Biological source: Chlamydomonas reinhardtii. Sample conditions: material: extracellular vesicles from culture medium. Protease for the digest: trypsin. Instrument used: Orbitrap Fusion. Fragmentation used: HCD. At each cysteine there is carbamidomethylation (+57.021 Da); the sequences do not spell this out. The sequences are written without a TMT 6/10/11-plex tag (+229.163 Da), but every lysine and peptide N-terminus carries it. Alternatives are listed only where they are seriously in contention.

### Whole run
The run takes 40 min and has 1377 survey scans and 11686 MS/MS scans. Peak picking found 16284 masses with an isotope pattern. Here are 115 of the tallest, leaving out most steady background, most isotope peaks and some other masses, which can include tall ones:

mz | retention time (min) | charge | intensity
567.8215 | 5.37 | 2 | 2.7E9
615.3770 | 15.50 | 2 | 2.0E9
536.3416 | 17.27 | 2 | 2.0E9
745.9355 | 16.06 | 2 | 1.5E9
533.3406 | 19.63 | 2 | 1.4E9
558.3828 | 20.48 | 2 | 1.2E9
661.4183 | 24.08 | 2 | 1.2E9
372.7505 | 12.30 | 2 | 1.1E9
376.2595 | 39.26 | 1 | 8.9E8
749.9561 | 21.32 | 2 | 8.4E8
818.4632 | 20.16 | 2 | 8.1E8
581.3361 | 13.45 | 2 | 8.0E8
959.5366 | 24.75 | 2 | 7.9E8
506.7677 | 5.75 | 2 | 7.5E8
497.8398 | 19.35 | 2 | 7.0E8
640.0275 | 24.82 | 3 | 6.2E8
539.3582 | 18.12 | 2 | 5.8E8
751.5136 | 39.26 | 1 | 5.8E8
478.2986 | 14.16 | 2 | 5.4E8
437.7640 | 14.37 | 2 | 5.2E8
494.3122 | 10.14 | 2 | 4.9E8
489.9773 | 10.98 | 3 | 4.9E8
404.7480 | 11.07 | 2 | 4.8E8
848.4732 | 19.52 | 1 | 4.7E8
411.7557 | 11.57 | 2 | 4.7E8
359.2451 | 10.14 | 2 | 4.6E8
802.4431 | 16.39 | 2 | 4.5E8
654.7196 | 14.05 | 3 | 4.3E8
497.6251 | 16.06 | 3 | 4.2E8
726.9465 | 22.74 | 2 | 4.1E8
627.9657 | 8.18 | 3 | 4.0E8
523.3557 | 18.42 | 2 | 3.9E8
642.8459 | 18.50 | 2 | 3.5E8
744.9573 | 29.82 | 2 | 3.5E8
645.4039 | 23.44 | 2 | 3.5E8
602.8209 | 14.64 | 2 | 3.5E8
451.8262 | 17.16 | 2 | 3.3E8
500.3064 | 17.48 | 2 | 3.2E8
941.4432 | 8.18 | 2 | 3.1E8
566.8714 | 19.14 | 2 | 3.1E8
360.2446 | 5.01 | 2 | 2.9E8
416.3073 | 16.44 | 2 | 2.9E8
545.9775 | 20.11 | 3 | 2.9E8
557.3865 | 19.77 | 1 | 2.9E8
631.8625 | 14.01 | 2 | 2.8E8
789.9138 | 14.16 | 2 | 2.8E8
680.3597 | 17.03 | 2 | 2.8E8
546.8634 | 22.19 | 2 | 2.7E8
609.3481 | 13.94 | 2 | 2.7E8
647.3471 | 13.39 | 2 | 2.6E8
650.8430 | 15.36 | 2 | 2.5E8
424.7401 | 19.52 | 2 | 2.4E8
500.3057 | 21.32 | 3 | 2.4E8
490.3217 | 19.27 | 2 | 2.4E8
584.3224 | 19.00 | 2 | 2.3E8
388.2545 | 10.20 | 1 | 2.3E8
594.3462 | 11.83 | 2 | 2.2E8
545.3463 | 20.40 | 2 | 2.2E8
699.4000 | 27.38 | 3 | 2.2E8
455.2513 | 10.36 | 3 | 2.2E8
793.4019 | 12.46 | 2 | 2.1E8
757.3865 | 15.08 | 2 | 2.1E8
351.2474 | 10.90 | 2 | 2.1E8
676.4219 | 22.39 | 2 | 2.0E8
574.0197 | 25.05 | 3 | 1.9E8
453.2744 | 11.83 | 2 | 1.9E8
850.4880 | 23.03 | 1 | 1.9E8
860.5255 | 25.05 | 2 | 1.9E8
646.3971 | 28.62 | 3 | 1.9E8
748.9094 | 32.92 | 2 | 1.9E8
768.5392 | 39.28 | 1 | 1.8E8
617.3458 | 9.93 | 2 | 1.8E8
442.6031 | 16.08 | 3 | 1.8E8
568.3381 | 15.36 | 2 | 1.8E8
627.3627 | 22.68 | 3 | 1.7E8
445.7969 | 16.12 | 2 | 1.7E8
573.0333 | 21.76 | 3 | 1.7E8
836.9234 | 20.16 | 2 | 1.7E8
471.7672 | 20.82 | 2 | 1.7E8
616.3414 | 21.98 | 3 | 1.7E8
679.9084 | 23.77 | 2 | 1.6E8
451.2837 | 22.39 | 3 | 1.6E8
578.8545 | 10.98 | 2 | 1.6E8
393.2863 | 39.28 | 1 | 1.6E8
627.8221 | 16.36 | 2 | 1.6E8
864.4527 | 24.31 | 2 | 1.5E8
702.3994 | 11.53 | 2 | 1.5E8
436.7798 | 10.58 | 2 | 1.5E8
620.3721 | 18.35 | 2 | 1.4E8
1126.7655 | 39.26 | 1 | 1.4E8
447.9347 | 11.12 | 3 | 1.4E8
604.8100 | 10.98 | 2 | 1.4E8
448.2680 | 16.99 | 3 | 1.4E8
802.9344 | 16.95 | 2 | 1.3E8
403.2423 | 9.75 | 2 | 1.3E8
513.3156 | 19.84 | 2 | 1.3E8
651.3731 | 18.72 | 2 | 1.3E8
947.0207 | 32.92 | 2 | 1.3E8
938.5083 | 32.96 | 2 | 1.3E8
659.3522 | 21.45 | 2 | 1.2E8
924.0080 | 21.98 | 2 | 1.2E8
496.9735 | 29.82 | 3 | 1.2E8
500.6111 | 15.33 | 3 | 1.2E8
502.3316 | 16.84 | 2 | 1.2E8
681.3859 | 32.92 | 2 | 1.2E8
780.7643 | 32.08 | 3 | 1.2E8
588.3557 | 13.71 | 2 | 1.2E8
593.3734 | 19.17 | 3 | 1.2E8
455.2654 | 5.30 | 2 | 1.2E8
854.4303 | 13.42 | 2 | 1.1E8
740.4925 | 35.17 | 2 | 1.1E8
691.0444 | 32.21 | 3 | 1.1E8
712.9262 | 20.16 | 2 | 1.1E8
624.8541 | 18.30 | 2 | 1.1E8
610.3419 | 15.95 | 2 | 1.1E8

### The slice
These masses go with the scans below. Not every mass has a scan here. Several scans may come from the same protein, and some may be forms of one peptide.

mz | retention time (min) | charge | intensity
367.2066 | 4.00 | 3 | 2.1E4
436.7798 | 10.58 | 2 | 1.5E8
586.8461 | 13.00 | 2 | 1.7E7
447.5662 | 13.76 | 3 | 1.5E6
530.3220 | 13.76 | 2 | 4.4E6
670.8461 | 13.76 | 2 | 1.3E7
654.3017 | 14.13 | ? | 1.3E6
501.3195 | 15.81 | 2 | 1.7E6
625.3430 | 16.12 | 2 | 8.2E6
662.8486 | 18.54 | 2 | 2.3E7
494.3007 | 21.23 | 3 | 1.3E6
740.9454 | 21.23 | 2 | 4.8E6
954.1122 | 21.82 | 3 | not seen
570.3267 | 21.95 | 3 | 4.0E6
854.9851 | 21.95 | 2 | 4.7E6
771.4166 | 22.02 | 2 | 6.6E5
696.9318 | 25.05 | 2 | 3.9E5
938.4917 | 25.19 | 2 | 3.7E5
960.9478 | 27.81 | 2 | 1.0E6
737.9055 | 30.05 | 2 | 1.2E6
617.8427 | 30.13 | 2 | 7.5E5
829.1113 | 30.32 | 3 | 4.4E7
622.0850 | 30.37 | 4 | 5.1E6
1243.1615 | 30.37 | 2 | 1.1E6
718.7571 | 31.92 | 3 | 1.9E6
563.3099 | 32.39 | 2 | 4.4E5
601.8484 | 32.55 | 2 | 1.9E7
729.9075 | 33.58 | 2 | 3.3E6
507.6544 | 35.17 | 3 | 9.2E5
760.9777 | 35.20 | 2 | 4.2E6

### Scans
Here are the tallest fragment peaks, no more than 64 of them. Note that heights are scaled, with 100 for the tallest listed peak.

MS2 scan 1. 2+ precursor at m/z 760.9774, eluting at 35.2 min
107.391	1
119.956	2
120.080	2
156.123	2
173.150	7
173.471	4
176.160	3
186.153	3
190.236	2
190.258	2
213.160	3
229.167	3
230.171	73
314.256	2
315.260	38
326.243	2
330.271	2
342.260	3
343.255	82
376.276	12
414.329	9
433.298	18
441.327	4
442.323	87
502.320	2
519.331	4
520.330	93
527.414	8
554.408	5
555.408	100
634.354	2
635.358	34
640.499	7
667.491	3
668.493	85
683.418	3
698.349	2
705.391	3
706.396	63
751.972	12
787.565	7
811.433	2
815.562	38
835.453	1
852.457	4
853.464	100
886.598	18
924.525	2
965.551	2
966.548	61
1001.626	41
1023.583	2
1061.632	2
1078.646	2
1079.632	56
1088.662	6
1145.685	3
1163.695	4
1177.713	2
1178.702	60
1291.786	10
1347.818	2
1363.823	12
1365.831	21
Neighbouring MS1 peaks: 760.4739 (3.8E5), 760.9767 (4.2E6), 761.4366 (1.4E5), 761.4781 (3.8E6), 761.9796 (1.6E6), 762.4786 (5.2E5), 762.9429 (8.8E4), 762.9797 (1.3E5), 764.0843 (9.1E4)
Annotation: 120.080 is Imm-F, 213.160 is int VL, 230.171 is whole tag, 315.260 is a1, 326.243 is int VLL, 343.255 is b1, 376.276 is y1, 414.329 is a2, 433.298 is y2, 442.323 is b2, 502.320 is y3-18, 520.330 is y3, 527.414 is a3, 555.408 is b3, 635.358 is y4, 640.499 is a4, 668.493 is b4, 706.396 is y5, 751.972 is precursor-18^2+, 787.565 is a5, 815.562 is b5, 835.453 is y6-18, 853.464 is y6, 886.598 is b6, 966.548 is y7, 1001.626 is b7, 1079.632 is y8, 1088.662 is b8, 1145.685 is b9, 1178.702 is y9
Peptide candidates: {"IVLLFADSGK": "almost certain"}

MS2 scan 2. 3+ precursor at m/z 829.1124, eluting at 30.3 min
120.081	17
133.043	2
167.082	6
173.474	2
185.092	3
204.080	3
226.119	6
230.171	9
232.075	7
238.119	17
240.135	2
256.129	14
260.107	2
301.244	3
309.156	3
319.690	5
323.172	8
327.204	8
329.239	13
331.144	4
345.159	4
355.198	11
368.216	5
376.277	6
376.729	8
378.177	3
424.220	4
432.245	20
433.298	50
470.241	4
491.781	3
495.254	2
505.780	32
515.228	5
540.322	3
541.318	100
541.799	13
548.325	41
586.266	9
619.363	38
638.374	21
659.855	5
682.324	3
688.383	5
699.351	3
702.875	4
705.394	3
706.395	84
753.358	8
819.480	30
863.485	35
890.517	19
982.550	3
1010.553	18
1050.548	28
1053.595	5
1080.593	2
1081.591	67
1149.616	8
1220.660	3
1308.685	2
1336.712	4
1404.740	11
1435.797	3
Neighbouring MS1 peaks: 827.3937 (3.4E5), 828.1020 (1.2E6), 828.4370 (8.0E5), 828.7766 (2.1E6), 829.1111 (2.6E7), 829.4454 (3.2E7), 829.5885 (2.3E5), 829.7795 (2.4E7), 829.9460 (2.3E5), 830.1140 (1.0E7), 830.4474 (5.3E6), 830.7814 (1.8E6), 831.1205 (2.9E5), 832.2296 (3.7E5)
Annotation: 120.081 is Imm-F, 133.043 is Imm-C(cam), 167.082 is int PS-18, 185.092 is int PS, 204.080 is int CA-28, 226.119 is int PQ, 230.171 is whole tag, 232.075 is int CA, 238.119 is int APS-18, 256.129 is int APS, 260.107 is int VC, 301.244 is a1, 323.172 is int PPQ, 329.239 is b1, 331.144 is int AVC, 345.159 is int CAI, 355.198 is int PSAV, 376.277 is y1, 433.298 is y2, 470.241 is int PPQF, 515.228 is int PSAVC, 541.318 is b3, 548.325 is y3, 586.266 is int PSAVCA, 619.363 is y4, 638.374 is b4, 682.324 is int PDPPQF, 688.383 is y5-18, 702.875 is y12^2+, 706.395 is y5, 819.480 is y6, 863.485 is b6, 890.517 is y7, 1010.553 is b7, 1050.548 is y8, 1053.595 is a8, 1081.591 is b8, 1149.616 is y9, 1220.660 is y10, 1336.712 is b11, 1404.740 is y12
Peptide candidates: {"VPDPPQFAPSAVCAISADGK": "almost certain"}

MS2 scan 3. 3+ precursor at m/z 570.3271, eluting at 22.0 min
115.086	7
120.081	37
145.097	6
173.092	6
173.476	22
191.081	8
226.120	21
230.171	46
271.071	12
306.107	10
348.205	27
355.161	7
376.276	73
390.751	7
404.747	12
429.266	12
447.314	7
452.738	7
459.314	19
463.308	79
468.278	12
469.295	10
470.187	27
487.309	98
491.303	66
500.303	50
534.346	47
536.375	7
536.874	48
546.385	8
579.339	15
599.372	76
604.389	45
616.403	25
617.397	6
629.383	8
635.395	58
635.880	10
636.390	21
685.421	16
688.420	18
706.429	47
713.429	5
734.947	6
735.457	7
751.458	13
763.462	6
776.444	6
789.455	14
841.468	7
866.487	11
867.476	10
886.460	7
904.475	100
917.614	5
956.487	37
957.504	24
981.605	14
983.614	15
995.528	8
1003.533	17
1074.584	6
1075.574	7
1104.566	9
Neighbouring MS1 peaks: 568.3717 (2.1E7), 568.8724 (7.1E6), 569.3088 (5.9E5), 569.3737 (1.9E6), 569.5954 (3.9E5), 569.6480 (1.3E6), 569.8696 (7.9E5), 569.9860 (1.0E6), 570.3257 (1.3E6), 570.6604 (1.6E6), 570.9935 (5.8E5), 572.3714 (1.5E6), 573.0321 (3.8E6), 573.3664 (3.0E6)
Annotation: 145.097 is int AT-28, 173.092 is int AT, 230.171 is whole tag, 306.107 is int W(kyn)D, 376.276 is y1, 429.266 is b2, 463.308 is y2, 500.303 is b3, 534.346 is y3, 599.372 is b4, 635.395 is y4, 688.420 is y5-18, 706.429 is y5, 789.455 is b5, 886.460 is b6-18, 904.475 is b6, 1003.533 is b7, 1074.584 is b8
Peptide candidates: {"QAAVW(kyn)DVATASK": "highly likely"}

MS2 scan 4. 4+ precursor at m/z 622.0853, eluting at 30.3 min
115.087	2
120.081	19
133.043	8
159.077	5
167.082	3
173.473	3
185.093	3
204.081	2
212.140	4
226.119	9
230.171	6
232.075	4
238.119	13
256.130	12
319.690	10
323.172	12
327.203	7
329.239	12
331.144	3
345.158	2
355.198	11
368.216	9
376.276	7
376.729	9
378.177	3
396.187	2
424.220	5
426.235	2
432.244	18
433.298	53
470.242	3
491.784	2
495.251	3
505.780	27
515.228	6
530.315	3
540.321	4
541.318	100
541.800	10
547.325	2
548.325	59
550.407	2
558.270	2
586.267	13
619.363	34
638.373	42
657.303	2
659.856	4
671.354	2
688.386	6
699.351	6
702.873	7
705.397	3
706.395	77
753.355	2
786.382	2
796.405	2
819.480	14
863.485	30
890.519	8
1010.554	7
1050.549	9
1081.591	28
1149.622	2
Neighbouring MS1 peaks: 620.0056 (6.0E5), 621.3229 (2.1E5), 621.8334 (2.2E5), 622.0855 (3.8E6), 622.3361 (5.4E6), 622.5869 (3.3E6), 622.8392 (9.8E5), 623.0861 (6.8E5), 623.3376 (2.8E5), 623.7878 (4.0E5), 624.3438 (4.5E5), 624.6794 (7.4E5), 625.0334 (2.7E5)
Same neutral mass as scan 2, at another charge and at about the same time. Shared peaks include scan 2's y3, y4, y5, y6, y7, y8, y9 and y12^2+.
Annotation: 120.081 is Imm-F, 133.043 is Imm-C(cam), 159.077 is int SA, 167.082 is int PS-18, 185.093 is int PS, 204.081 is int CA-28, 226.119 is int PQ, 230.171 is whole tag, 232.075 is int CA, 238.119 is int APS-18, 256.130 is int APS, 323.172 is int PPQ, 329.239 is b1, 331.144 is int AVC, 345.158 is int CAI, 355.198 is int PSAV, 376.276 is y1, 433.298 is y2, 470.242 is int PPQF, 515.228 is int PSAVC, 530.315 is y3-18, 541.318 is b3, 548.325 is y3, 586.267 is int PSAVCA, 619.363 is y4, 638.373 is b4, 688.386 is y5-18, 702.873 is y12^2+, 706.395 is y5, 819.480 is y6, 863.485 is b6, 890.519 is y7, 1010.554 is b7, 1050.549 is y8, 1081.591 is b8, 1149.622 is y9
Peptide candidates: {"VPDPPQFAPSAVCAISADGK": "almost certain"}

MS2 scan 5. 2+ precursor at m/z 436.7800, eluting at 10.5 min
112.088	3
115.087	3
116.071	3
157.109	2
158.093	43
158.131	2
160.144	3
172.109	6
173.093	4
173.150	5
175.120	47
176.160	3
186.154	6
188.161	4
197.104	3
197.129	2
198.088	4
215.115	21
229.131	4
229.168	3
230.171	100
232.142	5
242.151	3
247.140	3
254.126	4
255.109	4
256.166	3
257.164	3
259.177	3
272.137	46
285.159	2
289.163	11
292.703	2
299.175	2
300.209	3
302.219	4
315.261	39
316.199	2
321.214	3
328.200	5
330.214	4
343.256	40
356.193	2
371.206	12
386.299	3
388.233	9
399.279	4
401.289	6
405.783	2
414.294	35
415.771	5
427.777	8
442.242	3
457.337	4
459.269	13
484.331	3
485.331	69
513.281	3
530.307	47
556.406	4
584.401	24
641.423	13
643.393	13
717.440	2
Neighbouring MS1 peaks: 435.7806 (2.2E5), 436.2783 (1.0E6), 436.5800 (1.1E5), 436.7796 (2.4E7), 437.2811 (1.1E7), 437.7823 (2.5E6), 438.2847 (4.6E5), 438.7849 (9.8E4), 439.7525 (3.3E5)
Annotation: 112.088 is Imm-R-17, 157.109 is y1-18, 158.093 is y1-17, 175.120 is y1, 215.115 is y2-17, 230.171 is whole tag, 232.142 is y2, 242.151 is int AAV, 272.137 is y3-17, 285.159 is int AVGG, 289.163 is y3, 299.175 is int AAVG, 315.261 is a1, 343.256 is b1, 371.206 is y4-17, 386.299 is a2, 388.233 is y4, 414.294 is b2, 427.777 is precursor-18^2+, 442.242 is y5-17, 457.337 is a3, 459.269 is y5, 485.331 is b3, 513.281 is y6-17, 530.307 is y6, 556.406 is a4, 584.401 is b4, 641.423 is b5
Peptide candidates: {"IAAVGGR": "almost certain"}

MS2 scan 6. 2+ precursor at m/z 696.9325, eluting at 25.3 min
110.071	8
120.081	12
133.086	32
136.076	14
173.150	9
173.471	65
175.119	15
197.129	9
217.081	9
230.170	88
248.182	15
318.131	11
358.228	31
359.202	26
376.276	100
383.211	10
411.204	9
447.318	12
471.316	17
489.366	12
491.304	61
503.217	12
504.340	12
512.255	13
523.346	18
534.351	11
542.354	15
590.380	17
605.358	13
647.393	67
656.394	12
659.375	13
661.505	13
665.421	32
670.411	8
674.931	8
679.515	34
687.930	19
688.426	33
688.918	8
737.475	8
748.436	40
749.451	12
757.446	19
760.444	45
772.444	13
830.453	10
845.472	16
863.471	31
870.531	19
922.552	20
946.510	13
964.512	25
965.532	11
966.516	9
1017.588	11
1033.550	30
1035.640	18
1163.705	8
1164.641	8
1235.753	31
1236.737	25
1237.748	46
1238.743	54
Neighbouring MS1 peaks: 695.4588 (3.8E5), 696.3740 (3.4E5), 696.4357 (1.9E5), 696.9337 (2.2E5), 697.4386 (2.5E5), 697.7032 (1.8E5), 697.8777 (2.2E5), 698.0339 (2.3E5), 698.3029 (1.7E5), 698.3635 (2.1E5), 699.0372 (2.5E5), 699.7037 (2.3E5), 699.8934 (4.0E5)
Annotation: 120.081 is Imm-F, 230.170 is whole tag, 358.228 is b1, 376.276 is y1, 471.316 is b2, 523.346 is y2, 542.354 is b3, 656.394 is b4, 687.930 is precursor-18^2+, 688.426 is precursor-17^2+, 737.475 is y4, 757.446 is b5, 870.531 is b6, 922.552 is y6, 1017.588 is b7, 1035.640 is y7
Peptide candidates: {"QLANTIFK": "highly likely"}

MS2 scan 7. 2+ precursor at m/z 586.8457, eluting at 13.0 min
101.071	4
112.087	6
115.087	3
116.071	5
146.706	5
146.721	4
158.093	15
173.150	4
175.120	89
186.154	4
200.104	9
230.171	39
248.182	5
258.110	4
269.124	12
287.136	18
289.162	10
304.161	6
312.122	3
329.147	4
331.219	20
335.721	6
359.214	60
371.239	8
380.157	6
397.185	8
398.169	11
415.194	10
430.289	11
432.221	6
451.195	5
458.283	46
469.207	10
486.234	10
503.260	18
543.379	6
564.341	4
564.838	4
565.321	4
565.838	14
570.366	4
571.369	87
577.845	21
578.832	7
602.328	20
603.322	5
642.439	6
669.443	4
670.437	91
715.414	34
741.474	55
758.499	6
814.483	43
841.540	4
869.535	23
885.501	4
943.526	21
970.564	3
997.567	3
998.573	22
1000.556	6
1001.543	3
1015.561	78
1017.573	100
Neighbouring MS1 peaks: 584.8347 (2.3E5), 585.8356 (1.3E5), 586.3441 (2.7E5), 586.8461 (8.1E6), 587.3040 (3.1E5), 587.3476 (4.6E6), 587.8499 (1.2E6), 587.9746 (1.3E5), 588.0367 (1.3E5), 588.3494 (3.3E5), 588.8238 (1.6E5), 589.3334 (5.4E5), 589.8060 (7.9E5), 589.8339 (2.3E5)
Annotation: 101.071 is Imm-Q, 112.087 is Imm-R-17, 158.093 is y1-17, 175.120 is y1, 200.104 is int AQ, 230.171 is whole tag, 258.110 is int QE, 287.136 is y2-17, 304.161 is y2, 329.147 is int AQE, 331.219 is a1, 359.214 is b1, 415.194 is y3-17, 430.289 is a2, 432.221 is y3, 458.283 is b2, 486.234 is y4-17, 503.260 is y4, 571.369 is b3, 577.845 is precursor-18^2+, 602.328 is y5, 642.439 is a4, 670.437 is b4, 715.414 is y6, 741.474 is b5, 814.483 is y7, 841.540 is a6, 869.535 is b6, 998.573 is b7
Peptide candidates: {"EVLVAQER": "almost certain"}

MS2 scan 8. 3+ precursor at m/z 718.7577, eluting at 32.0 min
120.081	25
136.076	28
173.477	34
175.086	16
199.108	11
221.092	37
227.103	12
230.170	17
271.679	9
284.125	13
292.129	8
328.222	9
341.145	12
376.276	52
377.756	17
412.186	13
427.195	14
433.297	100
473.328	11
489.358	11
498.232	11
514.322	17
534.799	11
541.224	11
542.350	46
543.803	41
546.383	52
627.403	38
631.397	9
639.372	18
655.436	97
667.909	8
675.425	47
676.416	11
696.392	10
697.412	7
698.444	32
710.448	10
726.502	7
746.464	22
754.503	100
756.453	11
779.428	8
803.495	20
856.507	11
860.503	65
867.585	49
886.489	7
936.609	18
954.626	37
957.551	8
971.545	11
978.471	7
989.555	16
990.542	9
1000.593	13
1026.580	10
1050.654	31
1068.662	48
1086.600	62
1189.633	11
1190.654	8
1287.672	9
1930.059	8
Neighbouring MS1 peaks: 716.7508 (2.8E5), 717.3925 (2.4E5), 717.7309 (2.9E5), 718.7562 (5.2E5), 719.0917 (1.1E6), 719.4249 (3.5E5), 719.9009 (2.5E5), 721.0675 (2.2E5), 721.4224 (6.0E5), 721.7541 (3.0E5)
Annotation: 199.108 is int PE-28, 227.103 is int PE, 230.170 is whole tag, 284.125 is int PEG, 341.145 is int NPE, 376.276 is y1, 412.186 is int PEGGA, 433.297 is y2, 534.799 is y9-18^2+, 541.224 is int PEGGAE, 542.350 is b3, 543.803 is y9^2+, 546.383 is y3, 655.436 is b4, 675.425 is y4, 746.464 is y5, 754.503 is b5, 860.503 is y7, 867.585 is b6, 936.609 is b7-18, 954.626 is b7, 971.545 is y8-18, 989.555 is y8, 1050.654 is b8-18, 1068.662 is b8, 1086.600 is y9, 1287.672 is y11
Peptide candidates: {"ALQLVLSNPEGGAELGK": "almost certain"}

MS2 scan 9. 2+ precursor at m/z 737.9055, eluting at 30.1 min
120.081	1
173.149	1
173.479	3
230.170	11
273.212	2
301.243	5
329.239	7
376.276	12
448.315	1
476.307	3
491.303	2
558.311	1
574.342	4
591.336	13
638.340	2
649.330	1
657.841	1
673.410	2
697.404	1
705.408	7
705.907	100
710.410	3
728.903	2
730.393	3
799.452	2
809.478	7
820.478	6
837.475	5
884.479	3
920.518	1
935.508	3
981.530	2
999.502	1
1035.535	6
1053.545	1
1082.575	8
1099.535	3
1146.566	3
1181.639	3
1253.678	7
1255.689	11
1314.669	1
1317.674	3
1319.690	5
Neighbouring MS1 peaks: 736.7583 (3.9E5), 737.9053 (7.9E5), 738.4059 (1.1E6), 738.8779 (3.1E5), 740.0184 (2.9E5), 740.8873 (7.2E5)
Annotation: 120.081 is Imm-F, 230.170 is whole tag, 301.243 is a1, 329.239 is b1, 376.276 is y1, 448.315 is a2, 476.307 is b2, 491.303 is y2, 574.342 is y3-64, 591.336 is b3, 638.340 is y3, 673.410 is y4-64, 705.907 is precursor-64^2+, 728.903 is precursor-18^2+, 809.478 is a5, 820.478 is y5-64, 837.475 is b5, 884.479 is y5, 935.508 is y6-64, 999.502 is y6, 1035.535 is b7-64, 1082.575 is y7-64, 1099.535 is b7, 1146.566 is y7
Peptide candidates: {"VFDFVM(ox)DK": "almost certain"}

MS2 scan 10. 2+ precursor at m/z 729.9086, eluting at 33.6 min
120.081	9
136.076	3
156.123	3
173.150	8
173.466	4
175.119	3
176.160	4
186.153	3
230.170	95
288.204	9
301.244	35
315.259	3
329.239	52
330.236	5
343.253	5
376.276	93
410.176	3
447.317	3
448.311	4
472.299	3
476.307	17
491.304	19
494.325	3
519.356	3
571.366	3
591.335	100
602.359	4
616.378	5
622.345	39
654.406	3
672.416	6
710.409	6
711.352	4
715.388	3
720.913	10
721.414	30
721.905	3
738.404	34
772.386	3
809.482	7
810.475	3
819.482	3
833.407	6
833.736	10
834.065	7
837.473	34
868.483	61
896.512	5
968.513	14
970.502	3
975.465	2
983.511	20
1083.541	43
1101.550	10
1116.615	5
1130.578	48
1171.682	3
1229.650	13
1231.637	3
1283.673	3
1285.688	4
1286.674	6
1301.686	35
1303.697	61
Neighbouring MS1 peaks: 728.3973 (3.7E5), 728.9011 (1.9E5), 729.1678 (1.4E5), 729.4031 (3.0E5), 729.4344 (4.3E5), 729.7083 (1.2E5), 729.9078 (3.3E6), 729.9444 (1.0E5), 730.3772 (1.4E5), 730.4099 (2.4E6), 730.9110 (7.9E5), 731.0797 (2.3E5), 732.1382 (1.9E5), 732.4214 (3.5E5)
Compared with scan 9, this peptide measures about 15.99 Da lighter. The peaks in common include scan 9's b1, b2, b3, b5, y1 and y2. Shifted by that mass: that scan's b7 to 1083.541, y3 to 622.345, y5 to 868.483, y6 to 983.511, y7 to 1130.578.
Annotation: 120.081 is Imm-F, 230.170 is whole tag, 301.244 is a1, 329.239 is b1, 376.276 is y1, 448.311 is a2, 476.307 is b2, 491.304 is y2, 591.335 is b3, 622.345 is y3, 710.409 is a4, 721.414 is y4, 738.404 is b4, 809.482 is a5, 837.473 is b5, 868.483 is y5, 968.513 is b6, 983.511 is y6, 1083.541 is b7, 1130.578 is y7
Peptide candidates: {"VFDFVMDK": "almost certain"}

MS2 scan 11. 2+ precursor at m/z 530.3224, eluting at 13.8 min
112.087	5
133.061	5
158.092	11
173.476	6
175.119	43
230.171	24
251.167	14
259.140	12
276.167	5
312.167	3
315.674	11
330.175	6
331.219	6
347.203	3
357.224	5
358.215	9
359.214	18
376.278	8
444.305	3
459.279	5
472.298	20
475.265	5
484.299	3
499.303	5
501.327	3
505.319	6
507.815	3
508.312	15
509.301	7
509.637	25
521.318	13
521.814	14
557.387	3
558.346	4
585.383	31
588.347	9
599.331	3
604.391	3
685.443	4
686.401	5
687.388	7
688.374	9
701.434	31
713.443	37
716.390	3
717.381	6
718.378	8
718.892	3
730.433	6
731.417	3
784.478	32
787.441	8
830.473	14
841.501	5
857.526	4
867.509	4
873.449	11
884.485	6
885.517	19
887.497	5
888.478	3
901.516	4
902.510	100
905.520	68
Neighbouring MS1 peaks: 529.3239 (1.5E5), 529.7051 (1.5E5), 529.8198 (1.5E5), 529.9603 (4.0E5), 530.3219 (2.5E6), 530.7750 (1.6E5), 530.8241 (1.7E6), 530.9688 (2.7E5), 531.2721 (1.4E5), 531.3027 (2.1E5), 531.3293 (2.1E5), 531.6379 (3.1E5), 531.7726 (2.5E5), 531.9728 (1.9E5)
Annotation: 112.087 is Imm-R-17, 158.092 is y1-17, 175.119 is y1, 230.171 is whole tag, 259.140 is y2-17, 276.167 is y2, 330.175 is y3-17, 331.219 is a1, 347.203 is y3, 359.214 is b1, 444.305 is a2, 472.298 is b2, 475.265 is y4, 521.318 is precursor-18^2+, 521.814 is precursor-17^2+, 557.387 is a3, 585.383 is b3, 588.347 is y5, 685.443 is a4, 701.434 is y6, 713.443 is b4, 784.478 is b5, 867.509 is b6-18
Peptide candidates: {"ELLQATR": "almost certain"}

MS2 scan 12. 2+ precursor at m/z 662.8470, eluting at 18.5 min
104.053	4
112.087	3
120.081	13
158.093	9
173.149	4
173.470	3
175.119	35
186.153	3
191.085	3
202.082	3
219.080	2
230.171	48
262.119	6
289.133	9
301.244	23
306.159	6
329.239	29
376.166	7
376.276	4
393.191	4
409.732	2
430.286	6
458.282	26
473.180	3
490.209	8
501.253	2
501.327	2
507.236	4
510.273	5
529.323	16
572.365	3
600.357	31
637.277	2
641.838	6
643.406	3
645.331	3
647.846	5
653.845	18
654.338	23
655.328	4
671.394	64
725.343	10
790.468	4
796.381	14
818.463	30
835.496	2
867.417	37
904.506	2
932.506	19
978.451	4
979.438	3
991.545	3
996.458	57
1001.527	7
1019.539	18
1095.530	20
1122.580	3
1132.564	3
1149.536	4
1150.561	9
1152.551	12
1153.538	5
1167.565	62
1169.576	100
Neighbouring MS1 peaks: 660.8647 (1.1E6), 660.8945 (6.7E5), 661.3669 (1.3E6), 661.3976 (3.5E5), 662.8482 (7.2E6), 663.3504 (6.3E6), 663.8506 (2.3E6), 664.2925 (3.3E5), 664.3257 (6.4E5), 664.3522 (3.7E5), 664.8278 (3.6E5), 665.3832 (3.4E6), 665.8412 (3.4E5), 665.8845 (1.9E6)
Annotation: 104.053 is Imm-M, 112.087 is Imm-R-17, 120.081 is Imm-F, 158.093 is y1-17, 175.119 is y1, 191.085 is int SM-28, 202.082 is int NS, 219.080 is int SM, 230.171 is whole tag, 262.119 is int FN, 289.133 is y2-17, 301.244 is a1, 306.159 is y2, 329.239 is b1, 376.166 is y3-17, 393.191 is y3, 430.286 is a2, 458.282 is b2, 490.209 is y4-17, 501.327 is a3, 507.236 is y4, 529.323 is b3, 572.365 is a4, 600.357 is b4, 637.277 is y5-17, 653.845 is precursor-18^2+, 654.338 is precursor-17^2+, 671.394 is b5, 725.343 is y6, 790.468 is a6, 796.381 is y7, 818.463 is b6, 867.417 is y8, 904.506 is a7, 932.506 is b7, 978.451 is y9-18, 979.438 is y9-17, 991.545 is a8, 996.458 is y9, 1001.527 is b8-18, 1019.539 is b8, 1132.564 is b9-18
Peptide candidates: {"VEAAAFNSMR": "almost certain"}

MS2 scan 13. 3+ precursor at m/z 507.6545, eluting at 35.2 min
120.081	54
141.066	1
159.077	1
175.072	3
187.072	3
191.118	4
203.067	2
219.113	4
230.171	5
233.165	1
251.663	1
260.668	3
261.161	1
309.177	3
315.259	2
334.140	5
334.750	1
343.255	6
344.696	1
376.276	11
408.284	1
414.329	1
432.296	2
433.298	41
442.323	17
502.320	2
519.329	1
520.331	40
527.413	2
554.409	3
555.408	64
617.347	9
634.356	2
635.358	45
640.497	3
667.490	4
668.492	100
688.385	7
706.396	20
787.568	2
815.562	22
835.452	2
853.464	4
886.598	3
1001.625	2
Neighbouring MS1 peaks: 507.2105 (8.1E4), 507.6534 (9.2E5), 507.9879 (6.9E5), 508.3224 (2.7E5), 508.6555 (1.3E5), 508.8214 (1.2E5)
The same neutral mass as scan 1, at another charge and at about the same time. Recurring here: that scan's b6, b7, y1, y2, y3, y4, y5 and y6.
Annotation: 120.081 is Imm-F, 159.077 is int AD-28, 175.072 is int DS-28, 187.072 is int AD, 191.118 is int FA-28, 203.067 is int DS, 219.113 is int FA, 230.171 is whole tag, 233.165 is int LF-28, 251.663 is y3-18^2+, 260.668 is y3^2+, 261.161 is int LF, 309.177 is y4-18^2+, 315.259 is a1, 334.140 is int FAD, 343.255 is b1, 344.696 is y5-18^2+, 376.276 is y1, 414.329 is a2, 433.298 is y2, 442.323 is b2, 502.320 is y3-18, 520.331 is y3, 527.413 is a3, 555.408 is b3, 617.347 is y4-18, 635.358 is y4, 640.497 is a4, 668.492 is b4, 688.385 is y5-18, 706.396 is y5, 787.568 is a5, 815.562 is b5, 835.452 is y6-18, 853.464 is y6, 886.598 is b6, 1001.625 is b7
Peptide candidates: {"IVLLFADSGK": "almost certain"}

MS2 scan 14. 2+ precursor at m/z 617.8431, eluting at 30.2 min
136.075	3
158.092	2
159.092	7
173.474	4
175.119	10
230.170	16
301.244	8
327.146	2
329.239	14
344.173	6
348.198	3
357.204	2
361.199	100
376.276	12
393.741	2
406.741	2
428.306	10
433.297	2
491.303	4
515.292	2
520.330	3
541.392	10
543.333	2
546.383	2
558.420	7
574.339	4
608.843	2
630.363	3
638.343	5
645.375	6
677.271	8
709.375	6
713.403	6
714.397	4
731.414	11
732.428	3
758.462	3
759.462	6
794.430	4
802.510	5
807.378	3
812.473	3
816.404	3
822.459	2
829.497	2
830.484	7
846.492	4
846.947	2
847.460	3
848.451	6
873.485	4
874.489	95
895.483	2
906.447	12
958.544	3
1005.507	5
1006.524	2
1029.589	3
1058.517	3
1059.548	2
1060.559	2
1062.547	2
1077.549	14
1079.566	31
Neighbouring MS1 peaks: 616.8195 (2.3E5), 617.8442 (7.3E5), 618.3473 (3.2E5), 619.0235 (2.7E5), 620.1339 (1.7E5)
Annotation: 158.092 is y1-17, 159.092 is Imm-W, 175.119 is y1, 230.170 is whole tag, 301.244 is a1, 329.239 is b1, 344.173 is y2-17, 361.199 is y2, 428.306 is b2, 541.392 is b3, 608.843 is precursor-18^2+, 677.271 is y4-17, 759.462 is b4, 807.378 is y5, 846.492 is a5, 874.489 is b5, 906.447 is y6, 1060.559 is b6
Peptide candidates: {"VVLW(diox)DWR": "highly likely"}

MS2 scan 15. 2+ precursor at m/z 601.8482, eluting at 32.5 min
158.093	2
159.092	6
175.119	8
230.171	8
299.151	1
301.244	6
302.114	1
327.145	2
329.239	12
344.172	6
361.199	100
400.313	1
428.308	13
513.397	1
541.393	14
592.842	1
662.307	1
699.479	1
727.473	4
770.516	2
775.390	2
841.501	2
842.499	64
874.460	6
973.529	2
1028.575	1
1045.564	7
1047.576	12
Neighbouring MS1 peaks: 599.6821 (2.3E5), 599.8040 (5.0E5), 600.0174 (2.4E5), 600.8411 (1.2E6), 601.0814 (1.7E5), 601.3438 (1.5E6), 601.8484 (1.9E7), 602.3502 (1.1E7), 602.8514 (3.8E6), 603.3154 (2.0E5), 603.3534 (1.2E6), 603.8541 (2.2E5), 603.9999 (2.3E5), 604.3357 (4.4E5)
Relative to scan 14, the neutral mass is about 31.99 Da lighter. Recurring here: that scan's b1, b2, b3, y1 and y2. Shifted by that mass: scan 14's b4 to 727.473, b5 to 842.499, b6 to 1028.575, y5 to 775.390, y6 to 874.460.
Annotation: 158.093 is y1-17, 159.092 is Imm-W, 175.119 is y1, 230.171 is whole tag, 301.244 is a1, 302.114 is int WD, 329.239 is b1, 344.172 is y2-17, 361.199 is y2, 400.313 is a2, 428.308 is b2, 513.397 is a3, 541.393 is b3, 592.842 is precursor-18^2+, 662.307 is y4, 699.479 is a4, 727.473 is b4, 775.390 is y5, 842.499 is b5, 874.460 is y6, 1028.575 is b6
Peptide candidates: {"VVLWDWR": "almost certain"}

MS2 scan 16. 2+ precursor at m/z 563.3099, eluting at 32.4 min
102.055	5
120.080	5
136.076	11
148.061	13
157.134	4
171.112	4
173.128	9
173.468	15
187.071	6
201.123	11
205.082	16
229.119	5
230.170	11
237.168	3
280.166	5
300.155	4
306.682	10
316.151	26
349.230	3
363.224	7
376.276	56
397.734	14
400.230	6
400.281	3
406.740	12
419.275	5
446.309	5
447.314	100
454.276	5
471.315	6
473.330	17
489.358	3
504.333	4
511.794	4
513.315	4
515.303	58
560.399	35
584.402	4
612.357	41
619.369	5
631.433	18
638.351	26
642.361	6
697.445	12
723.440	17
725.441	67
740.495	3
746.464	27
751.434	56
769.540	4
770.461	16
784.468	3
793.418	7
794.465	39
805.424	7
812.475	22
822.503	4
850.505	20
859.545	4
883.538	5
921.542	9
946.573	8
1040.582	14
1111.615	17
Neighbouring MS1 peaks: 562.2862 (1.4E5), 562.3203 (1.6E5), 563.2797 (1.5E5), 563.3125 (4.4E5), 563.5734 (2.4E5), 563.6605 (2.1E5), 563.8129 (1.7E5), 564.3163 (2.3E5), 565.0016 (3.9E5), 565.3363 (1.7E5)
Annotation: 102.055 is Imm-E, 120.080 is Imm-F, 148.061 is y1, 187.071 is y2-18, 205.082 is y2, 230.170 is whole tag, 638.351 is b4, 723.440 is a5, 751.434 is b5, 850.505 is b6, 921.542 is b7
Peptide candidates: {"FGFGIVAGE": "almost certain"}
Probable co-eluting peptide: QLLADLYEIPQR, 3+, precursor 563.33. Ions: 400.230 is y3, 471.315 is b2, 513.315 is y4, 584.402 is b3, 642.361 is y5, 770.461 is b5, 805.424 is y6

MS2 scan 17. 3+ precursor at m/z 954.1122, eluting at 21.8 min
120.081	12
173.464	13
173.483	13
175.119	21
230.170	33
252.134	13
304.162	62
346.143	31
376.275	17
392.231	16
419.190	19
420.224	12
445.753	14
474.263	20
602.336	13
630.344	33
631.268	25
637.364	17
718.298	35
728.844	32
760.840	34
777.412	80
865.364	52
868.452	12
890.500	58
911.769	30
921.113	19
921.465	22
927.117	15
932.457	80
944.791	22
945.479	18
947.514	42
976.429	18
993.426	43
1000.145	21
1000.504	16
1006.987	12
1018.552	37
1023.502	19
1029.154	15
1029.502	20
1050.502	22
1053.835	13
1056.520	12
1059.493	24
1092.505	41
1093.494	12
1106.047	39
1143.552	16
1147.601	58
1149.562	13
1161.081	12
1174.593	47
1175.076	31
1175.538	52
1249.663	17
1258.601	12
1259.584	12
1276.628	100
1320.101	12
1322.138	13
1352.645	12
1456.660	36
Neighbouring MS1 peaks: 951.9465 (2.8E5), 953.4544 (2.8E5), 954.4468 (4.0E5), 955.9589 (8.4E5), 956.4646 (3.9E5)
Annotation: 120.081 is Imm-F, 175.119 is y1, 230.170 is whole tag, 304.162 is y2, 419.190 is y3, 630.344 is b4, 631.268 is y5, 718.298 is y6, 777.412 is b5, 865.364 is y7, 890.500 is b6, 947.514 is b7, 993.426 is y8, 1018.552 is b8, 1092.505 is y9, 1147.601 is b9, 1175.538 is y10-18, 1276.628 is b10
Peptide candidates: {"QANSFLGAEEPM(ox)M(ox)TVQFSPDDER": "highly likely"}

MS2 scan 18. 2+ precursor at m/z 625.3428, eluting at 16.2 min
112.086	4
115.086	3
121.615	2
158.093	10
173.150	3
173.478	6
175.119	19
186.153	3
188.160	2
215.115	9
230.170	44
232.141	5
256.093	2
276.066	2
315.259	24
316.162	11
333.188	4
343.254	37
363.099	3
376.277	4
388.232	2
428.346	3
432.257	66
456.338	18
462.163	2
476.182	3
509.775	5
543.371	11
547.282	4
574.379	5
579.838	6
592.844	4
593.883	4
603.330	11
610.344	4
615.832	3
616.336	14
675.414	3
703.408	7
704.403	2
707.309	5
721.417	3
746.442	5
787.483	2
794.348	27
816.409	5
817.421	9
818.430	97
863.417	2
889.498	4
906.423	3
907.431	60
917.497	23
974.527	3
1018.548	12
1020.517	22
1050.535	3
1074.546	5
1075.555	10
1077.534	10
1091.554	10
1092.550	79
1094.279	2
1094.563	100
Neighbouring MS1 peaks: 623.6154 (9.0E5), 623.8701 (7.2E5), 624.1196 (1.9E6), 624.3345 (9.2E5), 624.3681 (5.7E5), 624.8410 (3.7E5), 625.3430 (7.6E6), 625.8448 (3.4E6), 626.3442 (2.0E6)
Annotation: 112.086 is Imm-R-17, 158.093 is y1-17, 175.119 is y1, 215.115 is y2-17, 230.170 is whole tag, 232.141 is y2, 276.066 is int CD, 315.259 is a1, 316.162 is y3-17, 333.188 is y3, 343.254 is b1, 363.099 is int SCD, 428.346 is a2, 432.257 is y4, 456.338 is b2, 462.163 is int SCDV, 476.182 is int LSCD, 543.371 is b3, 547.282 is y5, 616.336 is precursor-18^2+, 703.408 is b4, 707.309 is y6, 794.348 is y7, 818.430 is b5, 889.498 is a6, 907.431 is y8, 917.497 is b6, 1018.548 is b7
Peptide candidates: {"ILSCDVTGR": "almost certain"}

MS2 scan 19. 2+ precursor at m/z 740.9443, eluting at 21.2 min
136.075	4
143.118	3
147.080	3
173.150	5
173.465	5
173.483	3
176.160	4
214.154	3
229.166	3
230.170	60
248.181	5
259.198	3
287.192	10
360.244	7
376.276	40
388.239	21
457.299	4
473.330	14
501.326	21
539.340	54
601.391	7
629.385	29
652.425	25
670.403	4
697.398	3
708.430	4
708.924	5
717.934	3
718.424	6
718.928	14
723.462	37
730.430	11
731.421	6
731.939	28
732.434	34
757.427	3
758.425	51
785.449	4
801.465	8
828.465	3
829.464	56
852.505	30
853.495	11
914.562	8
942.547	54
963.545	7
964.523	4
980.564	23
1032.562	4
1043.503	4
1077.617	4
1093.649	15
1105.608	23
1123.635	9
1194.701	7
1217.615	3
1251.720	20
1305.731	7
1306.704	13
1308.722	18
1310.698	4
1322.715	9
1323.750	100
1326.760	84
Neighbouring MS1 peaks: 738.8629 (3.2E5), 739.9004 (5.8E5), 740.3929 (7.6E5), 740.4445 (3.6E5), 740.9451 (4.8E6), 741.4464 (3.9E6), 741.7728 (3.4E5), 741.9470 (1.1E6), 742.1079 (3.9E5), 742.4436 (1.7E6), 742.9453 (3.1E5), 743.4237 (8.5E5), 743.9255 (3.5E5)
Annotation: 136.075 is Imm-Y, 230.170 is whole tag, 259.198 is a1, 287.192 is b1, 360.244 is a2, 376.276 is y1, 388.239 is b2, 473.330 is a3, 501.326 is b3, 539.340 is y2, 601.391 is a4, 629.385 is b4, 652.425 is y3, 723.462 is y4, 730.430 is a5, 731.939 is precursor-18^2+, 732.434 is precursor-17^2+, 758.425 is b5, 801.465 is a6, 829.464 is b6, 852.505 is y5, 942.547 is b7, 963.545 is y6-17, 980.564 is y6, 1077.617 is a8, 1093.649 is y7, 1105.608 is b8, 1194.701 is y8
Peptide candidates: {"GTLQEAIYK": "almost certain"}

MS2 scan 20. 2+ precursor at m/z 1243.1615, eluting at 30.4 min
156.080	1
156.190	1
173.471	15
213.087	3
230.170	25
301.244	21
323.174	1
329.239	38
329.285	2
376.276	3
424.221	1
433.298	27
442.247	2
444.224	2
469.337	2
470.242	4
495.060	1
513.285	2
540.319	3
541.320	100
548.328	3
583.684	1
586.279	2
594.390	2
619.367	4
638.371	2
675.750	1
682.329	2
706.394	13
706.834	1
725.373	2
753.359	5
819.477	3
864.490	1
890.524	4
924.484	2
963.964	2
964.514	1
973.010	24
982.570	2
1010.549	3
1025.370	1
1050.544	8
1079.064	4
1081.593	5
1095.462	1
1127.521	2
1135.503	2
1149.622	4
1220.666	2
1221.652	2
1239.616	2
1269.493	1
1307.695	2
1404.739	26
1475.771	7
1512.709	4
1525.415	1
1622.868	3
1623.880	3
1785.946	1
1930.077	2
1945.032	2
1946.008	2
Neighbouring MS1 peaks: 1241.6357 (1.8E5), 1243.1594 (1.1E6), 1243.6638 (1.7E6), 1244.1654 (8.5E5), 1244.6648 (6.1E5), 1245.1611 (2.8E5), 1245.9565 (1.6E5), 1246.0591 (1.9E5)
The same neutral mass as scan 4, in a different charge state and at about the same time. Shared peaks include that scan's y2, y3, y4, y5, y6, y7, y8 and y9.
Annotation: 213.087 is int PD, 230.170 is whole tag, 301.244 is a1, 323.174 is int PPQ, 329.239 is b1, 376.276 is y1, 433.298 is y2, 444.224 is int PQFA, 470.242 is int PPQF, 541.320 is b3, 548.328 is y3, 619.367 is y4, 638.371 is b4, 706.394 is y5, 819.477 is y6, 890.524 is y7, 924.484 is y16^2+, 973.010 is y17^2+, 1010.549 is b7, 1050.544 is y8, 1079.064 is y19^2+, 1081.593 is b8, 1149.622 is y9, 1220.666 is y10, 1307.695 is y11, 1404.739 is y12, 1475.771 is y13, 1622.868 is y14, 1623.880 is y14 13C, 1945.032 is y17
Peptide candidates: {"VPDPPQFAPSAVCAISADGK": "almost certain"}

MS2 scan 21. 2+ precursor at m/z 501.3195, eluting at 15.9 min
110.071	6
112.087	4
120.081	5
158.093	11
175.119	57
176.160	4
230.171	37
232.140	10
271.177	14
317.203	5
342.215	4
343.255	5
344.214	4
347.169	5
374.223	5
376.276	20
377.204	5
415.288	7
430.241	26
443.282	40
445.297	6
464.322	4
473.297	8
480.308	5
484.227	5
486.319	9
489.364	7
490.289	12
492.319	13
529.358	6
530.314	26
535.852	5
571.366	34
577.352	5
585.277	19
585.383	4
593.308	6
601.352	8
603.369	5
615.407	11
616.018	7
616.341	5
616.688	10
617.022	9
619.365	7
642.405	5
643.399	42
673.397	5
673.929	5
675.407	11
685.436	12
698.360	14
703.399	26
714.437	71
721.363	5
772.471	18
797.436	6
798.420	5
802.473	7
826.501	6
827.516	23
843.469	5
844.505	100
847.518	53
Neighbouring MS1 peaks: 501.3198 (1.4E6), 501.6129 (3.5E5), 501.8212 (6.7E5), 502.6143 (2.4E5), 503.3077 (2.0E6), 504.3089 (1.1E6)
Annotation: 112.087 is Imm-R-17, 158.093 is y1-17, 175.119 is y1, 230.171 is whole tag, 271.177 is y2-17, 317.203 is b1, 342.215 is y3-17, 374.223 is b2, 445.297 is a3, 473.297 is b3, 492.319 is precursor-18^2+, 530.314 is b4, 615.407 is a5, 643.399 is b5, 685.436 is y7, 714.437 is b6, 827.516 is b7
Peptide candidates: {"SGVGLALR": "almost certain"}
Probable co-eluting peptide: GGVPYVITHDGR, 3+, precursor 500.61. Ions: 232.140 is y2, 344.214 is b2, 347.169 is y3, 443.282 is b3, 484.227 is y4, 585.277 is y5, 698.360 is y6, 703.399 is b5

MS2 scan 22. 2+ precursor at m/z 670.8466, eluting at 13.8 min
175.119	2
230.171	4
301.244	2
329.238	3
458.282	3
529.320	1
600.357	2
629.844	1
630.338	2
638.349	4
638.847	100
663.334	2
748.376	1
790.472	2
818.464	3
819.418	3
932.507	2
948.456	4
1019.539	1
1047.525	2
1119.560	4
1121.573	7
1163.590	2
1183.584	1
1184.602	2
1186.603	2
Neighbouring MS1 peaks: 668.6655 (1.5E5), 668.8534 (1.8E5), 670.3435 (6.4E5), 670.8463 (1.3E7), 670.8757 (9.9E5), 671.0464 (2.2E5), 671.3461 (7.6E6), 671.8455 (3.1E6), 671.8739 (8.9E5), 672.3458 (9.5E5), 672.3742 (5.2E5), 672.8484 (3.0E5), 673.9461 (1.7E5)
Compared with scan 12, the neutral mass is about 16.00 Da heavier. Shared peaks include scan 12's b1, b2, b3, b4, b6, b7, b8 and y1.
Annotation: 175.119 is y1, 230.171 is whole tag, 301.244 is a1, 329.238 is b1, 458.282 is b2, 529.320 is b3, 600.357 is b4, 638.847 is precursor-64^2+, 748.376 is y7-64, 790.472 is a6, 818.464 is b6, 819.418 is y8-64, 932.507 is b7, 948.456 is y9-64, 1019.539 is b8
Peptide candidates: {"VEAAAFNSM(ox)R": "highly likely"}

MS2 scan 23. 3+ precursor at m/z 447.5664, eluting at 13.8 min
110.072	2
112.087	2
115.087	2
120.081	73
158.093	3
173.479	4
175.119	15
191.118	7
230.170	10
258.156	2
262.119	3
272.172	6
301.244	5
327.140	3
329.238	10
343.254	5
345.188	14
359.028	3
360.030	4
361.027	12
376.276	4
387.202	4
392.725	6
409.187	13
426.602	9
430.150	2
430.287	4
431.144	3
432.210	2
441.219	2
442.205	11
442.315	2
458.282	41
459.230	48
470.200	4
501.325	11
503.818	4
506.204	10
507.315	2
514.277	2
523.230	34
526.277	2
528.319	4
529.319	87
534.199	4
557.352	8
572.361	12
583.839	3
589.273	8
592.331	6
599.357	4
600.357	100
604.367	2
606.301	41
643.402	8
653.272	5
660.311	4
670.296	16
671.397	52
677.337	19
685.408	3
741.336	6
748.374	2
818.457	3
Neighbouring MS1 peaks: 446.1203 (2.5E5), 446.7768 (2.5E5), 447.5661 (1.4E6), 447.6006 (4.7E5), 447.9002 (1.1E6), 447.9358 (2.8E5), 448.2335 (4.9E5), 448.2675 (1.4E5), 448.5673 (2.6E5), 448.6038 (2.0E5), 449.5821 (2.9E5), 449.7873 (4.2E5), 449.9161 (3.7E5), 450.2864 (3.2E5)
The same neutral mass as scan 22, at another charge and at about the same time. The peaks in common include scan 22's b1, b2, b3, b4, b6 and y1.
Annotation: 112.087 is Imm-R-17, 120.081 is Imm-F, 158.093 is y1-17, 175.119 is y1, 230.170 is whole tag, 258.156 is y2-64, 262.119 is y4^2+, 301.244 is a1, 327.140 is y5-17^2+, 329.238 is b1, 345.188 is y3-64, 409.187 is y3, 430.287 is a2, 442.205 is y8^2+, 458.282 is b2, 459.230 is y4-64, 501.325 is a3, 506.204 is y4-17, 523.230 is y4, 529.319 is b3, 572.361 is a4, 600.357 is b4, 606.301 is y5-64, 643.402 is a5, 653.272 is y5-17, 670.296 is y5, 671.397 is b5, 677.337 is y6-64, 741.336 is y6, 748.374 is y7-64, 818.457 is b6
Peptide candidates: {"VEAAAFNSM(ox)R": "almost certain"}

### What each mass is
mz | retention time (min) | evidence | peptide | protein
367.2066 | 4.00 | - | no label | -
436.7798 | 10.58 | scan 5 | IAAVGGR | Ion transport domain-containing protein (A0A2K3DA34)
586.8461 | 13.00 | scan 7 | EVLVAQER | Calx-beta domain-containing protein (A0A2K3D8M1)
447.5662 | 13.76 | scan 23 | VEAAAFNSM(ox)R | Ion transport domain-containing protein (A0A2K3DA34)
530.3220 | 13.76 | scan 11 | ELLQATR | Protein kinase domain-containing protein (A0A2K3CZC6)
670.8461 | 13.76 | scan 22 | VEAAAFNSM(ox)R | Ion transport domain-containing protein (A0A2K3DA34)
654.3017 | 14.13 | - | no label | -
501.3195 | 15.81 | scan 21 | SGVGLALR | Uncharacterized protein (A8ICB0)
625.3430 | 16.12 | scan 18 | ILSCDVTGR | Ion transport domain-containing protein (A0A2K3DA34)
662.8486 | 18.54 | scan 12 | VEAAAFNSMR | Ion transport domain-containing protein (A0A2K3DA34)
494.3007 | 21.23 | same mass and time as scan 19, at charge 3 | GTLQEAIYK | Protein kinase domain-containing protein (A0A2K3CZC6)
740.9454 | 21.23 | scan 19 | GTLQEAIYK | Protein kinase domain-containing protein (A0A2K3CZC6)
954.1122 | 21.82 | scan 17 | QANSFLGAEEPM(ox)M(ox)TVQFSPDDER | Ion transport domain-containing protein (A0A2K3DA34)
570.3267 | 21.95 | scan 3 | QAAVW(kyn)DVATASK | Ion transport domain-containing protein (A0A2K3DA34)
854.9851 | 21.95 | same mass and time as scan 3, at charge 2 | QAAVW(kyn)DVATASK | Ion transport domain-containing protein (A0A2K3DA34)
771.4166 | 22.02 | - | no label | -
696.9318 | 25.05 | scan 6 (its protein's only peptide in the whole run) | QLANTIFK | Uncharacterized protein (A0A2K3E2A8) (rests on one peptide)
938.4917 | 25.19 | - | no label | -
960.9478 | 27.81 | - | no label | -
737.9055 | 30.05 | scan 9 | VFDFVM(ox)DK | Ion transport domain-containing protein (A0A2K3DA34)
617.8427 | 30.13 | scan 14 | VVLW(diox)DWR | Ion transport domain-containing protein (A0A2K3DA34)
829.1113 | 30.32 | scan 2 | VPDPPQFAPSAVCAISADGK | Ion transport domain-containing protein (A0A2K3DA34)
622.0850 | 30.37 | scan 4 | VPDPPQFAPSAVCAISADGK | Ion transport domain-containing protein (A0A2K3DA34)
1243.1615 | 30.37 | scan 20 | VPDPPQFAPSAVCAISADGK | Ion transport domain-containing protein (A0A2K3DA34)
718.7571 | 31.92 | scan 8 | ALQLVLSNPEGGAELGK | Calx-beta domain-containing protein (A0A2K3D8M1)
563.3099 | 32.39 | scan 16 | FGFGIVAGE | Uncharacterized protein (A8ICB0)
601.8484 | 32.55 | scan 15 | VVLWDWR | Ion transport domain-containing protein (A0A2K3DA34)
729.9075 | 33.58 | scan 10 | VFDFVMDK | Ion transport domain-containing protein (A0A2K3DA34)
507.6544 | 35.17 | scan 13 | IVLLFADSGK | Ion transport domain-containing protein (A0A2K3DA34)
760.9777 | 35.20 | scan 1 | IVLLFADSGK | Ion transport domain-containing protein (A0A2K3DA34)

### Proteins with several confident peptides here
- Scans 1, 2, 3, 4, 5, 9, 10, 12, 13, 14, 15, 17, 18, 20, 22 and 23: 9 peptides of Ion transport domain-containing protein (CHLRE_10g434600v5, A0A2K3DA34). These scans cover residues 49-75, 372-380, 444-453, 465-497, 633-644, 647-654 and 801-807 of its 1857 residues.
- Scans 7 and 8: 2 peptides of Calx-beta domain-containing protein (CHLRE_11g479600v5, A0A2K3D8M1). These scans cover residues 396-403 and 499-515 of its 796 residues.
- Scans 11 and 19: 2 peptides of Protein kinase domain-containing protein (CHLRE_13g566450v5, A0A2K3CZC6). These scans cover residues 318-326 and 508-514 of its 539 residues.
- Scans 16 and 21: 2 peptides of Uncharacterized protein (CHLRE_10g424450v5, A8ICB0). These scans cover residues 225-232 and 331-339 of its 339 residues.